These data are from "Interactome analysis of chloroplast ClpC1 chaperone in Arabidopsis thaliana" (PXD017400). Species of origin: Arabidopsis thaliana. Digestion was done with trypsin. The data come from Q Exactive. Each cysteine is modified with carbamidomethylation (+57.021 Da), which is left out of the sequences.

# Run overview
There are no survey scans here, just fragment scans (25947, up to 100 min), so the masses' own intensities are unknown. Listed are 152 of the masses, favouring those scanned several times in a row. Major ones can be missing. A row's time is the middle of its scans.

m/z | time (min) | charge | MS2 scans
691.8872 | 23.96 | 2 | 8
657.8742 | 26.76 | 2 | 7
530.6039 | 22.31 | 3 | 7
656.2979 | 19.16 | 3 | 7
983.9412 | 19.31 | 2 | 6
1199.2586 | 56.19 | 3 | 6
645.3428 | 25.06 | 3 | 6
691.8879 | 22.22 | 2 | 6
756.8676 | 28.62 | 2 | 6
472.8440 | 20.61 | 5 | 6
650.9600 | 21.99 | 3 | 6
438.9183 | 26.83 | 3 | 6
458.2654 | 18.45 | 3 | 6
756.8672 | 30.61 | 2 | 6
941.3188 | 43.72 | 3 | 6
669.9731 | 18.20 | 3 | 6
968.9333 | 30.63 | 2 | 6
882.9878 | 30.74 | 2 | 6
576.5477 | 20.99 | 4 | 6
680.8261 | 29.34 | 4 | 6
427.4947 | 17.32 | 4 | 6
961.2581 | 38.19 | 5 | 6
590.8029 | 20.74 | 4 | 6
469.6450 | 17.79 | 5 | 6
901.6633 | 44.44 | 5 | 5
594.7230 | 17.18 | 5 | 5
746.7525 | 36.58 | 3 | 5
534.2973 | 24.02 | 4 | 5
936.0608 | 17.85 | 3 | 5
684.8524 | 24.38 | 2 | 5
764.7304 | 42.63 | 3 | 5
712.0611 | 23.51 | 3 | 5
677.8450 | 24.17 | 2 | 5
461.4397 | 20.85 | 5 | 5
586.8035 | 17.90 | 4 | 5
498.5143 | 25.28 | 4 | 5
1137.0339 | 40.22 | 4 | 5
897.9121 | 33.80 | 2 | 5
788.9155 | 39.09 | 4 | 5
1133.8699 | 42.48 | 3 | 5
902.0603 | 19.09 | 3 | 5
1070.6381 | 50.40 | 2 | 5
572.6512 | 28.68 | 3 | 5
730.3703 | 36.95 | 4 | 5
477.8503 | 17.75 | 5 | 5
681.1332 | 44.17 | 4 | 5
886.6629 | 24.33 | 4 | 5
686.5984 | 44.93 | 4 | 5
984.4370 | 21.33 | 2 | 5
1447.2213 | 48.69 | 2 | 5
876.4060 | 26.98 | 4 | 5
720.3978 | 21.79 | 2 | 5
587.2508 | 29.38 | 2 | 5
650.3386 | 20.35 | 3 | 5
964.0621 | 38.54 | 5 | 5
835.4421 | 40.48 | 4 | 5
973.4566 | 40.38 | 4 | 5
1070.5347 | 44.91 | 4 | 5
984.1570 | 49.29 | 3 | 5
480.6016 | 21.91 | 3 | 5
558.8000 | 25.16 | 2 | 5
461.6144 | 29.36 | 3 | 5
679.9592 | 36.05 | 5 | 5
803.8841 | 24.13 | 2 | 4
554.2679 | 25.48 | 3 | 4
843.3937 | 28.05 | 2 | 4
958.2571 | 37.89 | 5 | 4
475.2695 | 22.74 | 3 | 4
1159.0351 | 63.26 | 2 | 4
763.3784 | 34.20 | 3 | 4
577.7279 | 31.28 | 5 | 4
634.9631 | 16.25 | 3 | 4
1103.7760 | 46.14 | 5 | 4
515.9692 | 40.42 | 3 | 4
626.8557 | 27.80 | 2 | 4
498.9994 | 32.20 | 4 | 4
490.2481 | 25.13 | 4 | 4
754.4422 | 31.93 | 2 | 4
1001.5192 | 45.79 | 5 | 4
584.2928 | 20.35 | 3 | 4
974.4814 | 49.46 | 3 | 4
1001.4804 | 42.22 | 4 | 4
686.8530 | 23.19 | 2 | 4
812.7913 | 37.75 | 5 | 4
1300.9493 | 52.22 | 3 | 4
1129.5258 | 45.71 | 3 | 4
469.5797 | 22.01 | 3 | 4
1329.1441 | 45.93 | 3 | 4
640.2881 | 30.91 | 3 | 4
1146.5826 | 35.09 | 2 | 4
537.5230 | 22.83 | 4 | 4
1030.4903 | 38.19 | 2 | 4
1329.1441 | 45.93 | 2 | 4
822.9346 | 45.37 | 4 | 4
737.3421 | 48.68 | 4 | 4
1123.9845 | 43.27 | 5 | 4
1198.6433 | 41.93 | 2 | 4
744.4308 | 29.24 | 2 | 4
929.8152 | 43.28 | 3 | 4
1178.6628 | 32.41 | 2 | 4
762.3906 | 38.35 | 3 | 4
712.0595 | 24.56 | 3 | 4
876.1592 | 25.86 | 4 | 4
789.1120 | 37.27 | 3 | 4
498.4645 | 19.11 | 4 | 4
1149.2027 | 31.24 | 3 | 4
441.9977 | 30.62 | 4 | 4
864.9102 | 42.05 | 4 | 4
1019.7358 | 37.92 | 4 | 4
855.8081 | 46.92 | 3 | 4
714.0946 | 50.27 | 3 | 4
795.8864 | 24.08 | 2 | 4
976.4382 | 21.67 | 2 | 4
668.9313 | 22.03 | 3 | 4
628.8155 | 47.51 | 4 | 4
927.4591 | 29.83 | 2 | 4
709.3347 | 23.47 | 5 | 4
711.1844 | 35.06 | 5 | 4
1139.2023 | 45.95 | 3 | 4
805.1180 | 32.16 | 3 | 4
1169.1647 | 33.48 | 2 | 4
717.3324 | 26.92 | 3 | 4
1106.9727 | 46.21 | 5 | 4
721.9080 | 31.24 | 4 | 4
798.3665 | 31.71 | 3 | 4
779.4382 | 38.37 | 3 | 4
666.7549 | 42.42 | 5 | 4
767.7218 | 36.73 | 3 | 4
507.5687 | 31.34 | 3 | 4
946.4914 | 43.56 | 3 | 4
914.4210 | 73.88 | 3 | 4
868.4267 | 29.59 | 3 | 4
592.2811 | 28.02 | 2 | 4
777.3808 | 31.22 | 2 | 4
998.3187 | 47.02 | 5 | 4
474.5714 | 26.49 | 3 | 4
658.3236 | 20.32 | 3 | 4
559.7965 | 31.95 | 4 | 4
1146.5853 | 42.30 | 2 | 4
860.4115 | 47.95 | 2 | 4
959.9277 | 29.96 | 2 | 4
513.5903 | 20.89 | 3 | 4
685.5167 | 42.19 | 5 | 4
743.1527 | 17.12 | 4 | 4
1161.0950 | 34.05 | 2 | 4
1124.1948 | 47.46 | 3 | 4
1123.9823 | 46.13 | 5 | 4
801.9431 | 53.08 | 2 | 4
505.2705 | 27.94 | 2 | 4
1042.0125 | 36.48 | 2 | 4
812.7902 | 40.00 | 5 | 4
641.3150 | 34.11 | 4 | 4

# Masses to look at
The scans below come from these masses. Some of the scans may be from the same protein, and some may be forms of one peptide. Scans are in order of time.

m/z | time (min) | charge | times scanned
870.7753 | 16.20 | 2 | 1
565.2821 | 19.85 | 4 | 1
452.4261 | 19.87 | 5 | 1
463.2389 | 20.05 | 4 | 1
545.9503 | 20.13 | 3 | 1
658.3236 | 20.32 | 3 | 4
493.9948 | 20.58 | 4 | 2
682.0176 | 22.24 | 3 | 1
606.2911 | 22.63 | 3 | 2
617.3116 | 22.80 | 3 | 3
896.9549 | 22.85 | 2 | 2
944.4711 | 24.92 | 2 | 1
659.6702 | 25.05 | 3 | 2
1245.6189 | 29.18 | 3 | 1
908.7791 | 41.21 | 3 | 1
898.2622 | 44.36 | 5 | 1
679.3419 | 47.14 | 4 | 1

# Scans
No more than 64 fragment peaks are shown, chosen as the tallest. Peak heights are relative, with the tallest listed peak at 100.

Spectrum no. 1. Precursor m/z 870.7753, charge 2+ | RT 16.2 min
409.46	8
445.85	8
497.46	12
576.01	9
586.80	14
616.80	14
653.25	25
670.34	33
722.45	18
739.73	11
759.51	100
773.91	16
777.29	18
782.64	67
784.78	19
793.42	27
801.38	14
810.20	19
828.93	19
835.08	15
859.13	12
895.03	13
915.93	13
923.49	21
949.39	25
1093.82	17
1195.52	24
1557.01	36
Proposed peptide: no reliable match

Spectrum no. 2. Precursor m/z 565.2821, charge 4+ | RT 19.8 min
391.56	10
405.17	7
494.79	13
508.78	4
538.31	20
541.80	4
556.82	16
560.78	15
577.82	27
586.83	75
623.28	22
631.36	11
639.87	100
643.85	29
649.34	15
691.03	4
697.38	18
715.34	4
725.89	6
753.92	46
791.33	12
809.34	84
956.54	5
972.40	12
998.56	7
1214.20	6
Proposed peptide: ERVVDEGYNPSYGARPLRR with an aluminium ion in place of three protons (+23.958 Da); the site is not settled (40%)
From: Chaperone protein ClpC1, chloroplastic (CLPC1, Q9FI56), if the peptide is right
Fragment assignments:
* 391.56 = y10 3+
* 405.17 = b7 2+
* 494.79 = y8 2+
* 538.31 = y9 2+
* 560.78 = parent-H2O 4+
* 577.82 = y10-H2O 2+
* 586.83 = y10 2+
* 623.28 = b5
* 643.85 = y11 2+
* 791.33 = b7-H2O
* 809.34 = b7
* 972.40 = b8

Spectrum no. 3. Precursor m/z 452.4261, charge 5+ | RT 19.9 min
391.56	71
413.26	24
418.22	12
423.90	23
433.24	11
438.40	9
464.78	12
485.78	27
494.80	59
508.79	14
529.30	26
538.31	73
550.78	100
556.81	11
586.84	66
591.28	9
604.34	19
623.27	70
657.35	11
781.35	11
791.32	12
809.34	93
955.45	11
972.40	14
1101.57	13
Proposed peptide: ERVVDEGYNPSYGARPLRR and an aluminium ion in place of three protons (+23.958 Da), position not fixed by the fragments (40%)
From: Chaperone protein ClpC1, chloroplastic (CLPC1, Q9FI56), if the peptide is right
Fragment assignments:
* 391.56 = y10 3+
* 413.26 = y7 2+
* 494.80 = y8 2+
* 529.30 = y9-H2O 2+
* 538.31 = y9 2+
* 586.84 = y10 2+
* 623.27 = b5
* 791.32 = b7-H2O
* 809.34 = b7
* 955.45 = b17-H2O 2+
* 972.40 = b8

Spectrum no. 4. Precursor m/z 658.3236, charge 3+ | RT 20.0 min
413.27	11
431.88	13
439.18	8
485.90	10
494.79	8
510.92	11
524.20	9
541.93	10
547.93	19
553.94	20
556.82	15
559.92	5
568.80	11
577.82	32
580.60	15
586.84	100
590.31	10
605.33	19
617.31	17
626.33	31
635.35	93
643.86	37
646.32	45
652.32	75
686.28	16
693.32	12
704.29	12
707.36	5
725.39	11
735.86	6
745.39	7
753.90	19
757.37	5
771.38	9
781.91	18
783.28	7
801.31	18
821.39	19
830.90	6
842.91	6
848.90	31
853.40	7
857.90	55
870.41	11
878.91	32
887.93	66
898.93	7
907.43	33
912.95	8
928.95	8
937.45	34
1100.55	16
Proposed peptide: VVDEGYNPSYGARPLRR with an aluminium ion in place of three protons (+23.958 Da) (unlocalised) (90%)
From: Chaperone protein ClpC1, chloroplastic (CLPC1, Q9FI56)
Fragment assignments:
* 413.27 = y7 2+
* 494.79 = y8 2+
* 524.20 = b5
* 577.82 = y10-H2O 2+
* 586.84 = y10 2+
* 635.35 = y11-NH3 2+
* 643.86 = y11 2+
* 652.32 = parent-H2O 3+
* 725.39 = y12 2+
* 745.39 = y13-NH3 2+
* 753.90 = y13 2+
* 783.28 = b7-H2O
* 801.31 = b7
* 878.91 = y15-H2O 2+
* 887.93 = y15 2+
* 928.95 = y16-NH3 2+
* 937.45 = y16 2+

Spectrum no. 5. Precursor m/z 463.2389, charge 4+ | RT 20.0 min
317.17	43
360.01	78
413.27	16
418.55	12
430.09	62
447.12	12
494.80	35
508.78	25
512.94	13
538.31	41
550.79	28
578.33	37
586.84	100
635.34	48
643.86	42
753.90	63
Relative to scan 4, this peptide measures about 123.02 Da lighter. The peaks in common include scan 4's y7 2+, y8 2+, y10 2+, y11 2+ and y13 2+.
Proposed peptide: VDEGYNPSYGARPLRR (90%)
From: Chaperone protein ClpC1, chloroplastic (CLPC1, Q9FI56)
Fragment assignments:
* 413.27 = y7 2+
* 494.80 = y8 2+
* 538.31 = y9 2+
* 578.33 = y10-NH3 2+
* 586.84 = y10 2+
* 635.34 = y11-NH3 2+
* 643.86 = y11 2+
* 753.90 = y13 2+

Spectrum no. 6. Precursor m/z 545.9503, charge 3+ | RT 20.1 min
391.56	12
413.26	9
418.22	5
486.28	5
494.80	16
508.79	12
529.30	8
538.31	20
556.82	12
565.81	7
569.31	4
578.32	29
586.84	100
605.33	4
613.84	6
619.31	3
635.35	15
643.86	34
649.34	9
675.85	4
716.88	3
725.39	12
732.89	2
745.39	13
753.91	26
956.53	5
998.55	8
Compared with scan 5, the neutral mass is about 214.10 Da lighter. Recurring here: scan 5's y7 2+, y8 2+, y9 2+, y10 2+, y11 2+ and y13 2+.
Proposed peptide: EGYNPSYGARPLRR (99%)
From: Chaperone protein ClpC1, chloroplastic (CLPC1, Q9FI56)
Fragment assignments:
* 413.26 = y7 2+
* 486.28 = y8-NH3 2+
* 494.80 = y8 2+
* 529.30 = y9-H2O 2+
* 538.31 = y9 2+
* 578.32 = y10-NH3 2+
* 586.84 = y10 2+
* 635.35 = y11-NH3 2+
* 643.86 = y11 2+
* 716.88 = y12-NH3 2+
* 725.39 = y12 2+
* 745.39 = y13-NH3 2+
* 753.91 = y13 2+

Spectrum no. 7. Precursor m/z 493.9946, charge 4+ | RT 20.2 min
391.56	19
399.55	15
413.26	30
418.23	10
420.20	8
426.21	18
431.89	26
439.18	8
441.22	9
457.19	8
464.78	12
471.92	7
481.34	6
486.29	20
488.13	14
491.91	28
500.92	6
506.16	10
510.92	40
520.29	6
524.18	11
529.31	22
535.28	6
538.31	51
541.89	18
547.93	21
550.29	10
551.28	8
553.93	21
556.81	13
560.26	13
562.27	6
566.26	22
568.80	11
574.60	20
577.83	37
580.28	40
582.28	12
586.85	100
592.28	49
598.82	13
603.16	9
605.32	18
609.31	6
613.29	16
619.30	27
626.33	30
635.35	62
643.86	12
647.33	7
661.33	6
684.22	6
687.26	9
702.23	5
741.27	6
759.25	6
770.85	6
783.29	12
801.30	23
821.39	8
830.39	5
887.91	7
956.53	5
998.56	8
Proposed peptide: no confident match

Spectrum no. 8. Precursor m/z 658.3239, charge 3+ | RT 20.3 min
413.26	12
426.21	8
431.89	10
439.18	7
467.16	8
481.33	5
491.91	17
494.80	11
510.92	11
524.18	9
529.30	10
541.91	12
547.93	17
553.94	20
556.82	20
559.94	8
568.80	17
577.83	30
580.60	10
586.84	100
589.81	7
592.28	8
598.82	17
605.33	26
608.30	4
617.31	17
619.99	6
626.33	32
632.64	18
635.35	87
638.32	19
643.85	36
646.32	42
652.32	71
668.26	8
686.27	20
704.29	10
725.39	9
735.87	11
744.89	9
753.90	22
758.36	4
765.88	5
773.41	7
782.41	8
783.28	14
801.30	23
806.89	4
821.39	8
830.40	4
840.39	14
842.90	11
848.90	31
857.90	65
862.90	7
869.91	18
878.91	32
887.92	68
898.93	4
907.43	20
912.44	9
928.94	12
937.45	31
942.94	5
Same precursor as scan 4 and at about the same time. A modification may sit on another residue here, which would move the fragments between the two sites. The peaks in common include scan 4's y7 2+, y8 2+, y10 2+, y11 2+, y12 2+, y13 2+, y15 2+ and y16 2+.
Proposed peptide: VVDEGYNPSYGARPLRR plus an aluminium ion in place of three protons (+23.958 Da), site not determined (90%)
From: Chaperone protein ClpC1, chloroplastic (CLPC1, Q9FI56)
Fragment assignments:
* 413.26 = y7 2+
* 494.80 = y8 2+
* 529.30 = y9-H2O 2+
* 553.94 = y14 3+
* 577.83 = y10-H2O 2+
* 586.84 = y10 2+
* 592.28 = y15 3+
* 635.35 = y11-NH3 2+
* 643.85 = y11 2+
* 652.32 = parent-H2O 3+
* 725.39 = y12 2+
* 744.89 = y13-H2O 2+
* 753.90 = y13 2+
* 783.28 = b7-H2O
* 801.30 = b7
* 821.39 = y14-H2O 2+
* 830.40 = y14 2+
* 878.91 = y15-H2O 2+
* 887.92 = y15 2+
* 928.94 = y16-NH3 2+
* 937.45 = y16 2+

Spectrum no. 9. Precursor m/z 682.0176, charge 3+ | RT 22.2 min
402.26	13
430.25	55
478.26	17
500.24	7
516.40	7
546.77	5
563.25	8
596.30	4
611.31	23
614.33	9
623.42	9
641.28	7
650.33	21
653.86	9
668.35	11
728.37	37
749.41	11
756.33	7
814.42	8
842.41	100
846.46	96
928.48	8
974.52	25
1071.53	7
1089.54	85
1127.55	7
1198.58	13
Proposed peptide: RSSVPSNNIDGAPSSVELSK (90%)
From: Flocculation protein (DUF1296) (At3g07660, Q0WUY5)
Fragment assignments:
* 430.25 = b4
* 478.26 = b9 2+
* 500.24 = int(PSSVE)
* 614.33 = b6
* 650.33 = y13-NH3 2+
* 728.37 = b7
* 749.41 = y7
* 814.42 = a8
* 842.41 = b8
* 846.46 = y8
* 974.52 = y10
* 1071.53 = y11-H2O
* 1089.54 = y11
* 1127.55 = b11
* 1198.58 = b12

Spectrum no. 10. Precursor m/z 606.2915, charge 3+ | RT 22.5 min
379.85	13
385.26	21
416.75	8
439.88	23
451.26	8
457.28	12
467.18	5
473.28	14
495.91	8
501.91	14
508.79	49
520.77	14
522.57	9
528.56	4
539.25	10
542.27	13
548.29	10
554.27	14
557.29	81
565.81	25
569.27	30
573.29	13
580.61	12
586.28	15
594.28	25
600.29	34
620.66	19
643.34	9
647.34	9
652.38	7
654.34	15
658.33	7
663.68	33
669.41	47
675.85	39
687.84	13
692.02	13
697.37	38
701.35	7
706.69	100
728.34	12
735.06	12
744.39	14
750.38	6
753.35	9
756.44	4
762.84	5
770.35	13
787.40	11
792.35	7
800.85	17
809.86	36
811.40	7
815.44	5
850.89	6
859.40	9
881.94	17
Compared with scan 4, the neutral mass is about 156.10 Da lighter. Moved by the same mass, divided by the ion's charge: scan 4's y8 2+ to 416.75 (y7 2+ here), y10 2+ to 508.79 (y9 2+ here), y11 2+ to 565.81 (y10 2+ here), y12 2+ to 647.34 (y11 2+ here), y13 2+ to 675.85 (y12 2+ here).
Proposed peptide: VVDEGYNPSYGARPLR and an aluminium ion in place of three protons (+23.958 Da), position not fixed by the fragments (90%)
From: Chaperone protein ClpC1, chloroplastic (CLPC1, Q9FI56)
Fragment assignments:
* 385.26 = y3
* 416.75 = y7 2+
* 451.26 = y8-H2O 2+
* 467.18 = b4
* 508.79 = y9 2+
* 557.29 = y10-NH3 2+
* 565.81 = y10 2+
* 600.29 = parent-H2O 3+
* 647.34 = y11 2+
* 652.38 = y6-NH3
* 669.41 = y6
* 675.85 = y12 2+
* 800.85 = y14-H2O 2+
* 809.86 = y14 2+
* 850.89 = y15-NH3 2+
* 859.40 = y15 2+

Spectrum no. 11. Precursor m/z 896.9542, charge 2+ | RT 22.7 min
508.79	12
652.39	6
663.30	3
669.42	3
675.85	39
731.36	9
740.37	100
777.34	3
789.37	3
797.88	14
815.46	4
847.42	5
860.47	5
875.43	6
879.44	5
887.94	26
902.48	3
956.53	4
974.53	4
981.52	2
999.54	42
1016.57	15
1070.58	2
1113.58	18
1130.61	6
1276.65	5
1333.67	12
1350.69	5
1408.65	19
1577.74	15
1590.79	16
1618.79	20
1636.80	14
Against scan 10, the neutral mass is about 23.96 Da lighter. Recurring here: that scan's y6, y9 2+ and y12 2+. Shifted by that mass, divided by the ion's charge: that scan's y14 2+ to 797.88, y15 2+ to 847.42.
Proposed peptide: VVDEGYNPSYGARPLR (99%)
From: Chaperone protein ClpC1, chloroplastic (CLPC1, Q9FI56)
Fragment assignments:
* 508.79 = y9 2+
* 652.39 = y6-NH3
* 663.30 = b6
* 669.42 = y6
* 675.85 = y12 2+
* 731.36 = y13-H2O 2+
* 740.37 = y13 2+
* 777.34 = b7
* 789.37 = y14-NH3 2+
* 797.88 = y14 2+
* 815.46 = y7-NH3
* 847.42 = y15 2+
* 887.94 = parent-H2O 2+
* 902.48 = y8-NH3
* 999.54 = y9-NH3
* 1016.57 = y9
* 1113.58 = y10-NH3
* 1130.61 = y10
* 1276.65 = y11-NH3
* 1333.67 = y12-NH3
* 1350.69 = y12
* 1408.65 = b13
* 1577.74 = y14-NH3
* 1590.79 = a15
* 1618.79 = b15

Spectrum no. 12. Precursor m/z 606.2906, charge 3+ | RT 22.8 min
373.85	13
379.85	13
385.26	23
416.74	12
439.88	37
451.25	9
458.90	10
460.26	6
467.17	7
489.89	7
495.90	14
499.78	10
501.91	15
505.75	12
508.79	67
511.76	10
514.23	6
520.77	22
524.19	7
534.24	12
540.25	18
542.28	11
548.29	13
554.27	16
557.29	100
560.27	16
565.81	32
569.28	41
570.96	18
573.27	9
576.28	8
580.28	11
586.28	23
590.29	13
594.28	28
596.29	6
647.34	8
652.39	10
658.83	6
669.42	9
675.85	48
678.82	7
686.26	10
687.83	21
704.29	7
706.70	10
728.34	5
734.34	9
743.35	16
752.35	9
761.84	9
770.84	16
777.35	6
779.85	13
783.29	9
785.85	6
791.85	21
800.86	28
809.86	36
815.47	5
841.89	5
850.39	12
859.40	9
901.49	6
The same precursor as scan 10 and at about the same time. A modification may sit on another residue here, which would move the fragments between the two sites. Shared peaks include that scan's y6, y7 2+, y9 2+, y10 2+, y11 2+, y12 2+, y14 2+ and y15 2+.
Proposed peptide: VVDEGYNPSYGARPLR plus an aluminium ion in place of three protons (+23.958 Da), site not determined (90%)
From: Chaperone protein ClpC1, chloroplastic (CLPC1, Q9FI56)
Fragment assignments:
* 416.74 = y7 2+
* 451.25 = y8-H2O 2+
* 460.26 = y8 2+
* 467.17 = b4
* 499.78 = y9-H2O 2+
* 501.91 = y13 3+
* 508.79 = y9 2+
* 524.19 = b5
* 540.25 = y14 3+
* 557.29 = y10-NH3 2+
* 565.81 = y10 2+
* 573.27 = y15 3+
* 647.34 = y11 2+
* 652.39 = y6-NH3
* 669.42 = y6
* 675.85 = y12 2+
* 743.35 = y13-H2O 2+
* 752.35 = y13 2+
* 783.29 = b7-H2O
* 800.86 = y14-H2O 2+
* 809.86 = y14 2+
* 850.39 = y15-H2O 2+
* 859.40 = y15 2+

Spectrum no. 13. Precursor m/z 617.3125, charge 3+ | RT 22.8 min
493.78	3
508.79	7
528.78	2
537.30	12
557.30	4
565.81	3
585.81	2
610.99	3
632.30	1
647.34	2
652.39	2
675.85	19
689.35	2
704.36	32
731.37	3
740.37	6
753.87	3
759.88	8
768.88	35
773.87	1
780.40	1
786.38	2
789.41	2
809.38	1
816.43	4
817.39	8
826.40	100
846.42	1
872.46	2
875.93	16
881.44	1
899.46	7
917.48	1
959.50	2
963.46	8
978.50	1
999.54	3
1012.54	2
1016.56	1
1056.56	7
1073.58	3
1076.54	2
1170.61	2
Proposed peptide: unknown

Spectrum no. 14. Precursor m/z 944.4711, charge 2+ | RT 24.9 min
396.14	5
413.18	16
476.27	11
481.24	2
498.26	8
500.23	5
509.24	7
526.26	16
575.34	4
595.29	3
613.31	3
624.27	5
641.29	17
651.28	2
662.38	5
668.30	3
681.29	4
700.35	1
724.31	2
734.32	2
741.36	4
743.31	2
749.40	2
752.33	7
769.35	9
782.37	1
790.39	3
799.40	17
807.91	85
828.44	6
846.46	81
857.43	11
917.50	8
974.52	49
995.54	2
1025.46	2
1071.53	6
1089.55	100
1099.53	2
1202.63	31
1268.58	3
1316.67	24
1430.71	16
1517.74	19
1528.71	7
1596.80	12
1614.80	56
Relative to scan 9, this peptide measures about 156.10 Da lighter. The peaks in common include scan 9's y7, y8, y10 and y11.
Proposed peptide: SSVPSNNIDGAPSSVELSK (99%)
From: Flocculation protein (DUF1296) (At3g07660, Q0WUY5)
Fragment assignments:
* 413.18 = int(PSNN)
* 476.27 = y4
* 526.26 = int(PSNNI)
* 575.34 = y5
* 641.29 = int(PSNNID)
* 662.38 = y6
* 668.30 = b7-H2O
* 749.40 = y7
* 782.37 = b8-NH3
* 799.40 = b8
* 807.91 = y16 2+
* 828.44 = y8-H2O
* 846.46 = y8
* 857.43 = y17 2+
* 917.50 = y9
* 974.52 = y10
* 1025.46 = b11-NH3
* 1071.53 = y11-H2O
* 1089.55 = y11
* 1202.63 = y12
* 1316.67 = y13
* 1430.71 = y14
* 1517.74 = y15
* 1596.80 = y16-H2O
* 1614.80 = y16

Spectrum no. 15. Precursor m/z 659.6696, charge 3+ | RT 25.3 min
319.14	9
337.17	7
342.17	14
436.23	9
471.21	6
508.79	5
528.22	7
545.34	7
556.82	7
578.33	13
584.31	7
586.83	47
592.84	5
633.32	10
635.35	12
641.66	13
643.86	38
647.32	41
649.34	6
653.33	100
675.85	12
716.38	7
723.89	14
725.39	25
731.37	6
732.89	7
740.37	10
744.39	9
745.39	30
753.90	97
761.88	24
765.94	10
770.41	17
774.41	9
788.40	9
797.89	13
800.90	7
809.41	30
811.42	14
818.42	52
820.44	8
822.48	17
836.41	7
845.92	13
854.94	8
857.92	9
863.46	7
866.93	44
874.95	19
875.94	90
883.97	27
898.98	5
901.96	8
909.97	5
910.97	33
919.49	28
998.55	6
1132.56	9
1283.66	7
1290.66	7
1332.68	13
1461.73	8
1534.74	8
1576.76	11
Proposed peptide: [+27.9949]-VVDEGYNPSYGARPLRR (35%)
From: Chaperone protein ClpC1, chloroplastic (CLPC1, Q9FI56), if the peptide is right
Fragment assignments:
* 342.17 = b3
* 471.21 = b4
* 528.22 = b5
* 578.33 = y10-NH3 2+
* 586.83 = y10 2+
* 635.35 = y11-NH3 2+
* 643.86 = y11 2+
* 716.38 = y12-H2O 2+
* 725.39 = y12 2+
* 745.39 = y13-NH3 2+
* 753.90 = y13 2+
* 809.41 = y14-H2O 2+
* 818.42 = y14 2+
* 866.93 = y15-H2O 2+
* 875.94 = y15 2+
* 901.96 = b16 2+

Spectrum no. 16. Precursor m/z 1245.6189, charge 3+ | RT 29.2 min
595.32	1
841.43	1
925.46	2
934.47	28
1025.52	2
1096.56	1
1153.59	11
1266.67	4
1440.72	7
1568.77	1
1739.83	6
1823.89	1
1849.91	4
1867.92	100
Proposed peptide: LVDGTLIDAISFESSFTANPESDDGIISAAVDHVTK (60%)
From: 40S ribosomal protein S27 (At5g47940, Q9FGV5), if the peptide is right
Fragment assignments:
* 925.46 = y18-H2O 2+
* 934.47 = y18 2+
* 1440.72 = y14
* 1568.77 = y30 2+
* 1849.91 = b18-H2O
* 1867.92 = b18

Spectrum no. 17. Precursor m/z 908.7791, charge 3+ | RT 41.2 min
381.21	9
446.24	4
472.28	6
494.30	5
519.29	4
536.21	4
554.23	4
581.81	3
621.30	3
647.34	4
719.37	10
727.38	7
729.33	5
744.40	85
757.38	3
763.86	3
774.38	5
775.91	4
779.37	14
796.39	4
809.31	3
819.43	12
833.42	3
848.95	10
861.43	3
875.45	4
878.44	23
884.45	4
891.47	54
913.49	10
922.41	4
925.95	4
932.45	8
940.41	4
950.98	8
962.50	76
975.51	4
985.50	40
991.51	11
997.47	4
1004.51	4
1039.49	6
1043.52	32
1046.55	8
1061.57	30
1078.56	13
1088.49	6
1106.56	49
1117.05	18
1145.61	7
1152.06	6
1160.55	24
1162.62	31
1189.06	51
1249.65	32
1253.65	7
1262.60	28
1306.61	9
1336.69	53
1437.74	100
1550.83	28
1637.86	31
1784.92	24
Proposed peptide: LSFGSFDADFSITSSTVAFPQSEKR (99%)
From: Flocculation protein (DUF1296) (At3g07660, Q0WUY5)
Fragment assignments:
* 446.24 = y7 2+
* 519.29 = y4
* 581.81 = y10 2+
* 621.30 = b6-H2O
* 647.34 = y5
* 719.37 = y13 2+
* 727.38 = y6-NH3
* 744.40 = y6
* 775.91 = y14 2+
* 819.43 = y15 2+
* 884.45 = y16-NH3 2+
* 891.47 = y7
* 940.41 = b9
* 962.50 = y8
* 1043.52 = y19 2+
* 1061.57 = y9
* 1117.05 = y20 2+
* 1145.61 = y10-NH3
* 1152.06 = y21-NH3 2+
* 1160.55 = y21 2+
* 1162.62 = y10
* 1189.06 = y22 2+
* 1249.65 = y11
* 1262.60 = y23 2+
* 1336.69 = y12
* 1437.74 = y13
* 1550.83 = y14
* 1637.86 = y15
* 1784.92 = y16

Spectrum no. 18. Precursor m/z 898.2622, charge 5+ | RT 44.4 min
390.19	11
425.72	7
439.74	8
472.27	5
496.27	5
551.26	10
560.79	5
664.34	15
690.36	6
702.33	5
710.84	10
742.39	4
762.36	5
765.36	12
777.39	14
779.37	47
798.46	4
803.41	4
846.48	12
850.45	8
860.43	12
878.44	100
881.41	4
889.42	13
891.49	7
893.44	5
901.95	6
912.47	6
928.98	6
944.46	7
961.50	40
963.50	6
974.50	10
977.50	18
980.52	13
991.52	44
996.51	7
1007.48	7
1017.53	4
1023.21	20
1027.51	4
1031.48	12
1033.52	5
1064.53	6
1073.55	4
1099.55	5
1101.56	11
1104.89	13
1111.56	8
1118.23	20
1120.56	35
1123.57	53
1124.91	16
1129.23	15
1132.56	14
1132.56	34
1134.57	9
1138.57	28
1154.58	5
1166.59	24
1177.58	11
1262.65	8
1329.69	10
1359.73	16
Proposed peptide: no peptide assigned

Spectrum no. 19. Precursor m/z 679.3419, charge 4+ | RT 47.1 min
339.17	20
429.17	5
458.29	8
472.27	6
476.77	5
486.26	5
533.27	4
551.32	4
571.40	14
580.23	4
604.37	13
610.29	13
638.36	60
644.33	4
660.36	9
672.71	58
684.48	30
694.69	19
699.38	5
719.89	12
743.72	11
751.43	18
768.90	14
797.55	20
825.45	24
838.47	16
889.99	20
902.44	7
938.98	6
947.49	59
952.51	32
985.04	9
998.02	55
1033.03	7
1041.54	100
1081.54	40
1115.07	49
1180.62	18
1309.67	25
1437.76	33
Proposed peptide: ENLEFSTDELVKEVENSISEFKK (99%)
From: Trigger factor-like protein TIG, Chloroplastic (TIG, Q8S9L5)
Fragment assignments:
* 339.17 = b3-H2O
* 476.77 = y8 2+
* 551.32 = y4
* 638.36 = y5
* 694.69 = y18 3+
* 743.72 = y19 3+
* 751.43 = y6
* 768.90 = y13 2+
* 825.45 = y14 2+
* 838.47 = y7
* 889.99 = y15 2+
* 938.98 = y16-NH3 2+
* 947.49 = y16 2+
* 952.51 = y8
* 998.02 = y17 2+
* 1033.03 = y18-NH3 2+
* 1041.54 = y18 2+
* 1081.54 = y9
* 1115.07 = y19 2+
* 1180.62 = y10
* 1309.67 = y11
* 1437.76 = y12

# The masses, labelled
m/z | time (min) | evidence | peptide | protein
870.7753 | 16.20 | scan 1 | unlabelled | -
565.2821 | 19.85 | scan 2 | ERVVDEGYNPSYGARPLRR with an aluminium ion in place of three protons (+23.958 Da) (unlocalised) (only a guess) | CLPC1, if the peptide is right
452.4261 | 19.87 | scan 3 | ERVVDEGYNPSYGARPLRR plus an aluminium ion in place of three protons (+23.958 Da), site not determined (only a guess) | CLPC1, if the peptide is right
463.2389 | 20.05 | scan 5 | VDEGYNPSYGARPLRR | CLPC1
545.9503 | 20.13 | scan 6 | EGYNPSYGARPLRR | CLPC1
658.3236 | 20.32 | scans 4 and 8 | VVDEGYNPSYGARPLRR with an aluminium ion in place of three protons (+23.958 Da) (unlocalised) | CLPC1
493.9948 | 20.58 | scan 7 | unlabelled | -
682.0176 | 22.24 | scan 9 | RSSVPSNNIDGAPSSVELSK | Flocculation protein (DUF1296) (Q0WUY5)
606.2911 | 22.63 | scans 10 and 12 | VVDEGYNPSYGARPLR and an aluminium ion in place of three protons (+23.958 Da), position not fixed by the fragments | CLPC1
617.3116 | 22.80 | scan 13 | unlabelled | -
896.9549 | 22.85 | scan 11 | VVDEGYNPSYGARPLR | CLPC1
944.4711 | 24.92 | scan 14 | SSVPSNNIDGAPSSVELSK | Flocculation protein (DUF1296) (Q0WUY5)
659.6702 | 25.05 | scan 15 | [+27.9949]-VVDEGYNPSYGARPLRR (only a guess) | CLPC1, if the peptide is right
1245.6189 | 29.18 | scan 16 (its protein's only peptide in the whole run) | LVDGTLIDAISFESSFTANPESDDGIISAAVDHVTK (uncertain) | 40S ribosomal protein S27 (Q9FGV5), if the peptide is right (rests on one peptide)
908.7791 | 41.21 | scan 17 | LSFGSFDADFSITSSTVAFPQSEKR | Flocculation protein (DUF1296) (Q0WUY5)
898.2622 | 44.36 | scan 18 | unlabelled | -
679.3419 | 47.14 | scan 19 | ENLEFSTDELVKEVENSISEFKK | TIG

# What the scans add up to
- Scans 4, 5, 6, 8, 10, 11 and 12: 4 peptides of Chaperone protein ClpC1, chloroplastic (CLPC1, Q9FI56). These scans cover residues 854-870 of its 929 residues. Scans 2, 3 and 15 may belong here too.
- Scans 9, 14 and 17: 3 peptides of Flocculation protein (DUF1296) (At3g07660, Q0WUY5). These scans cover residues 180-199 and 385-409 of its 841 residues.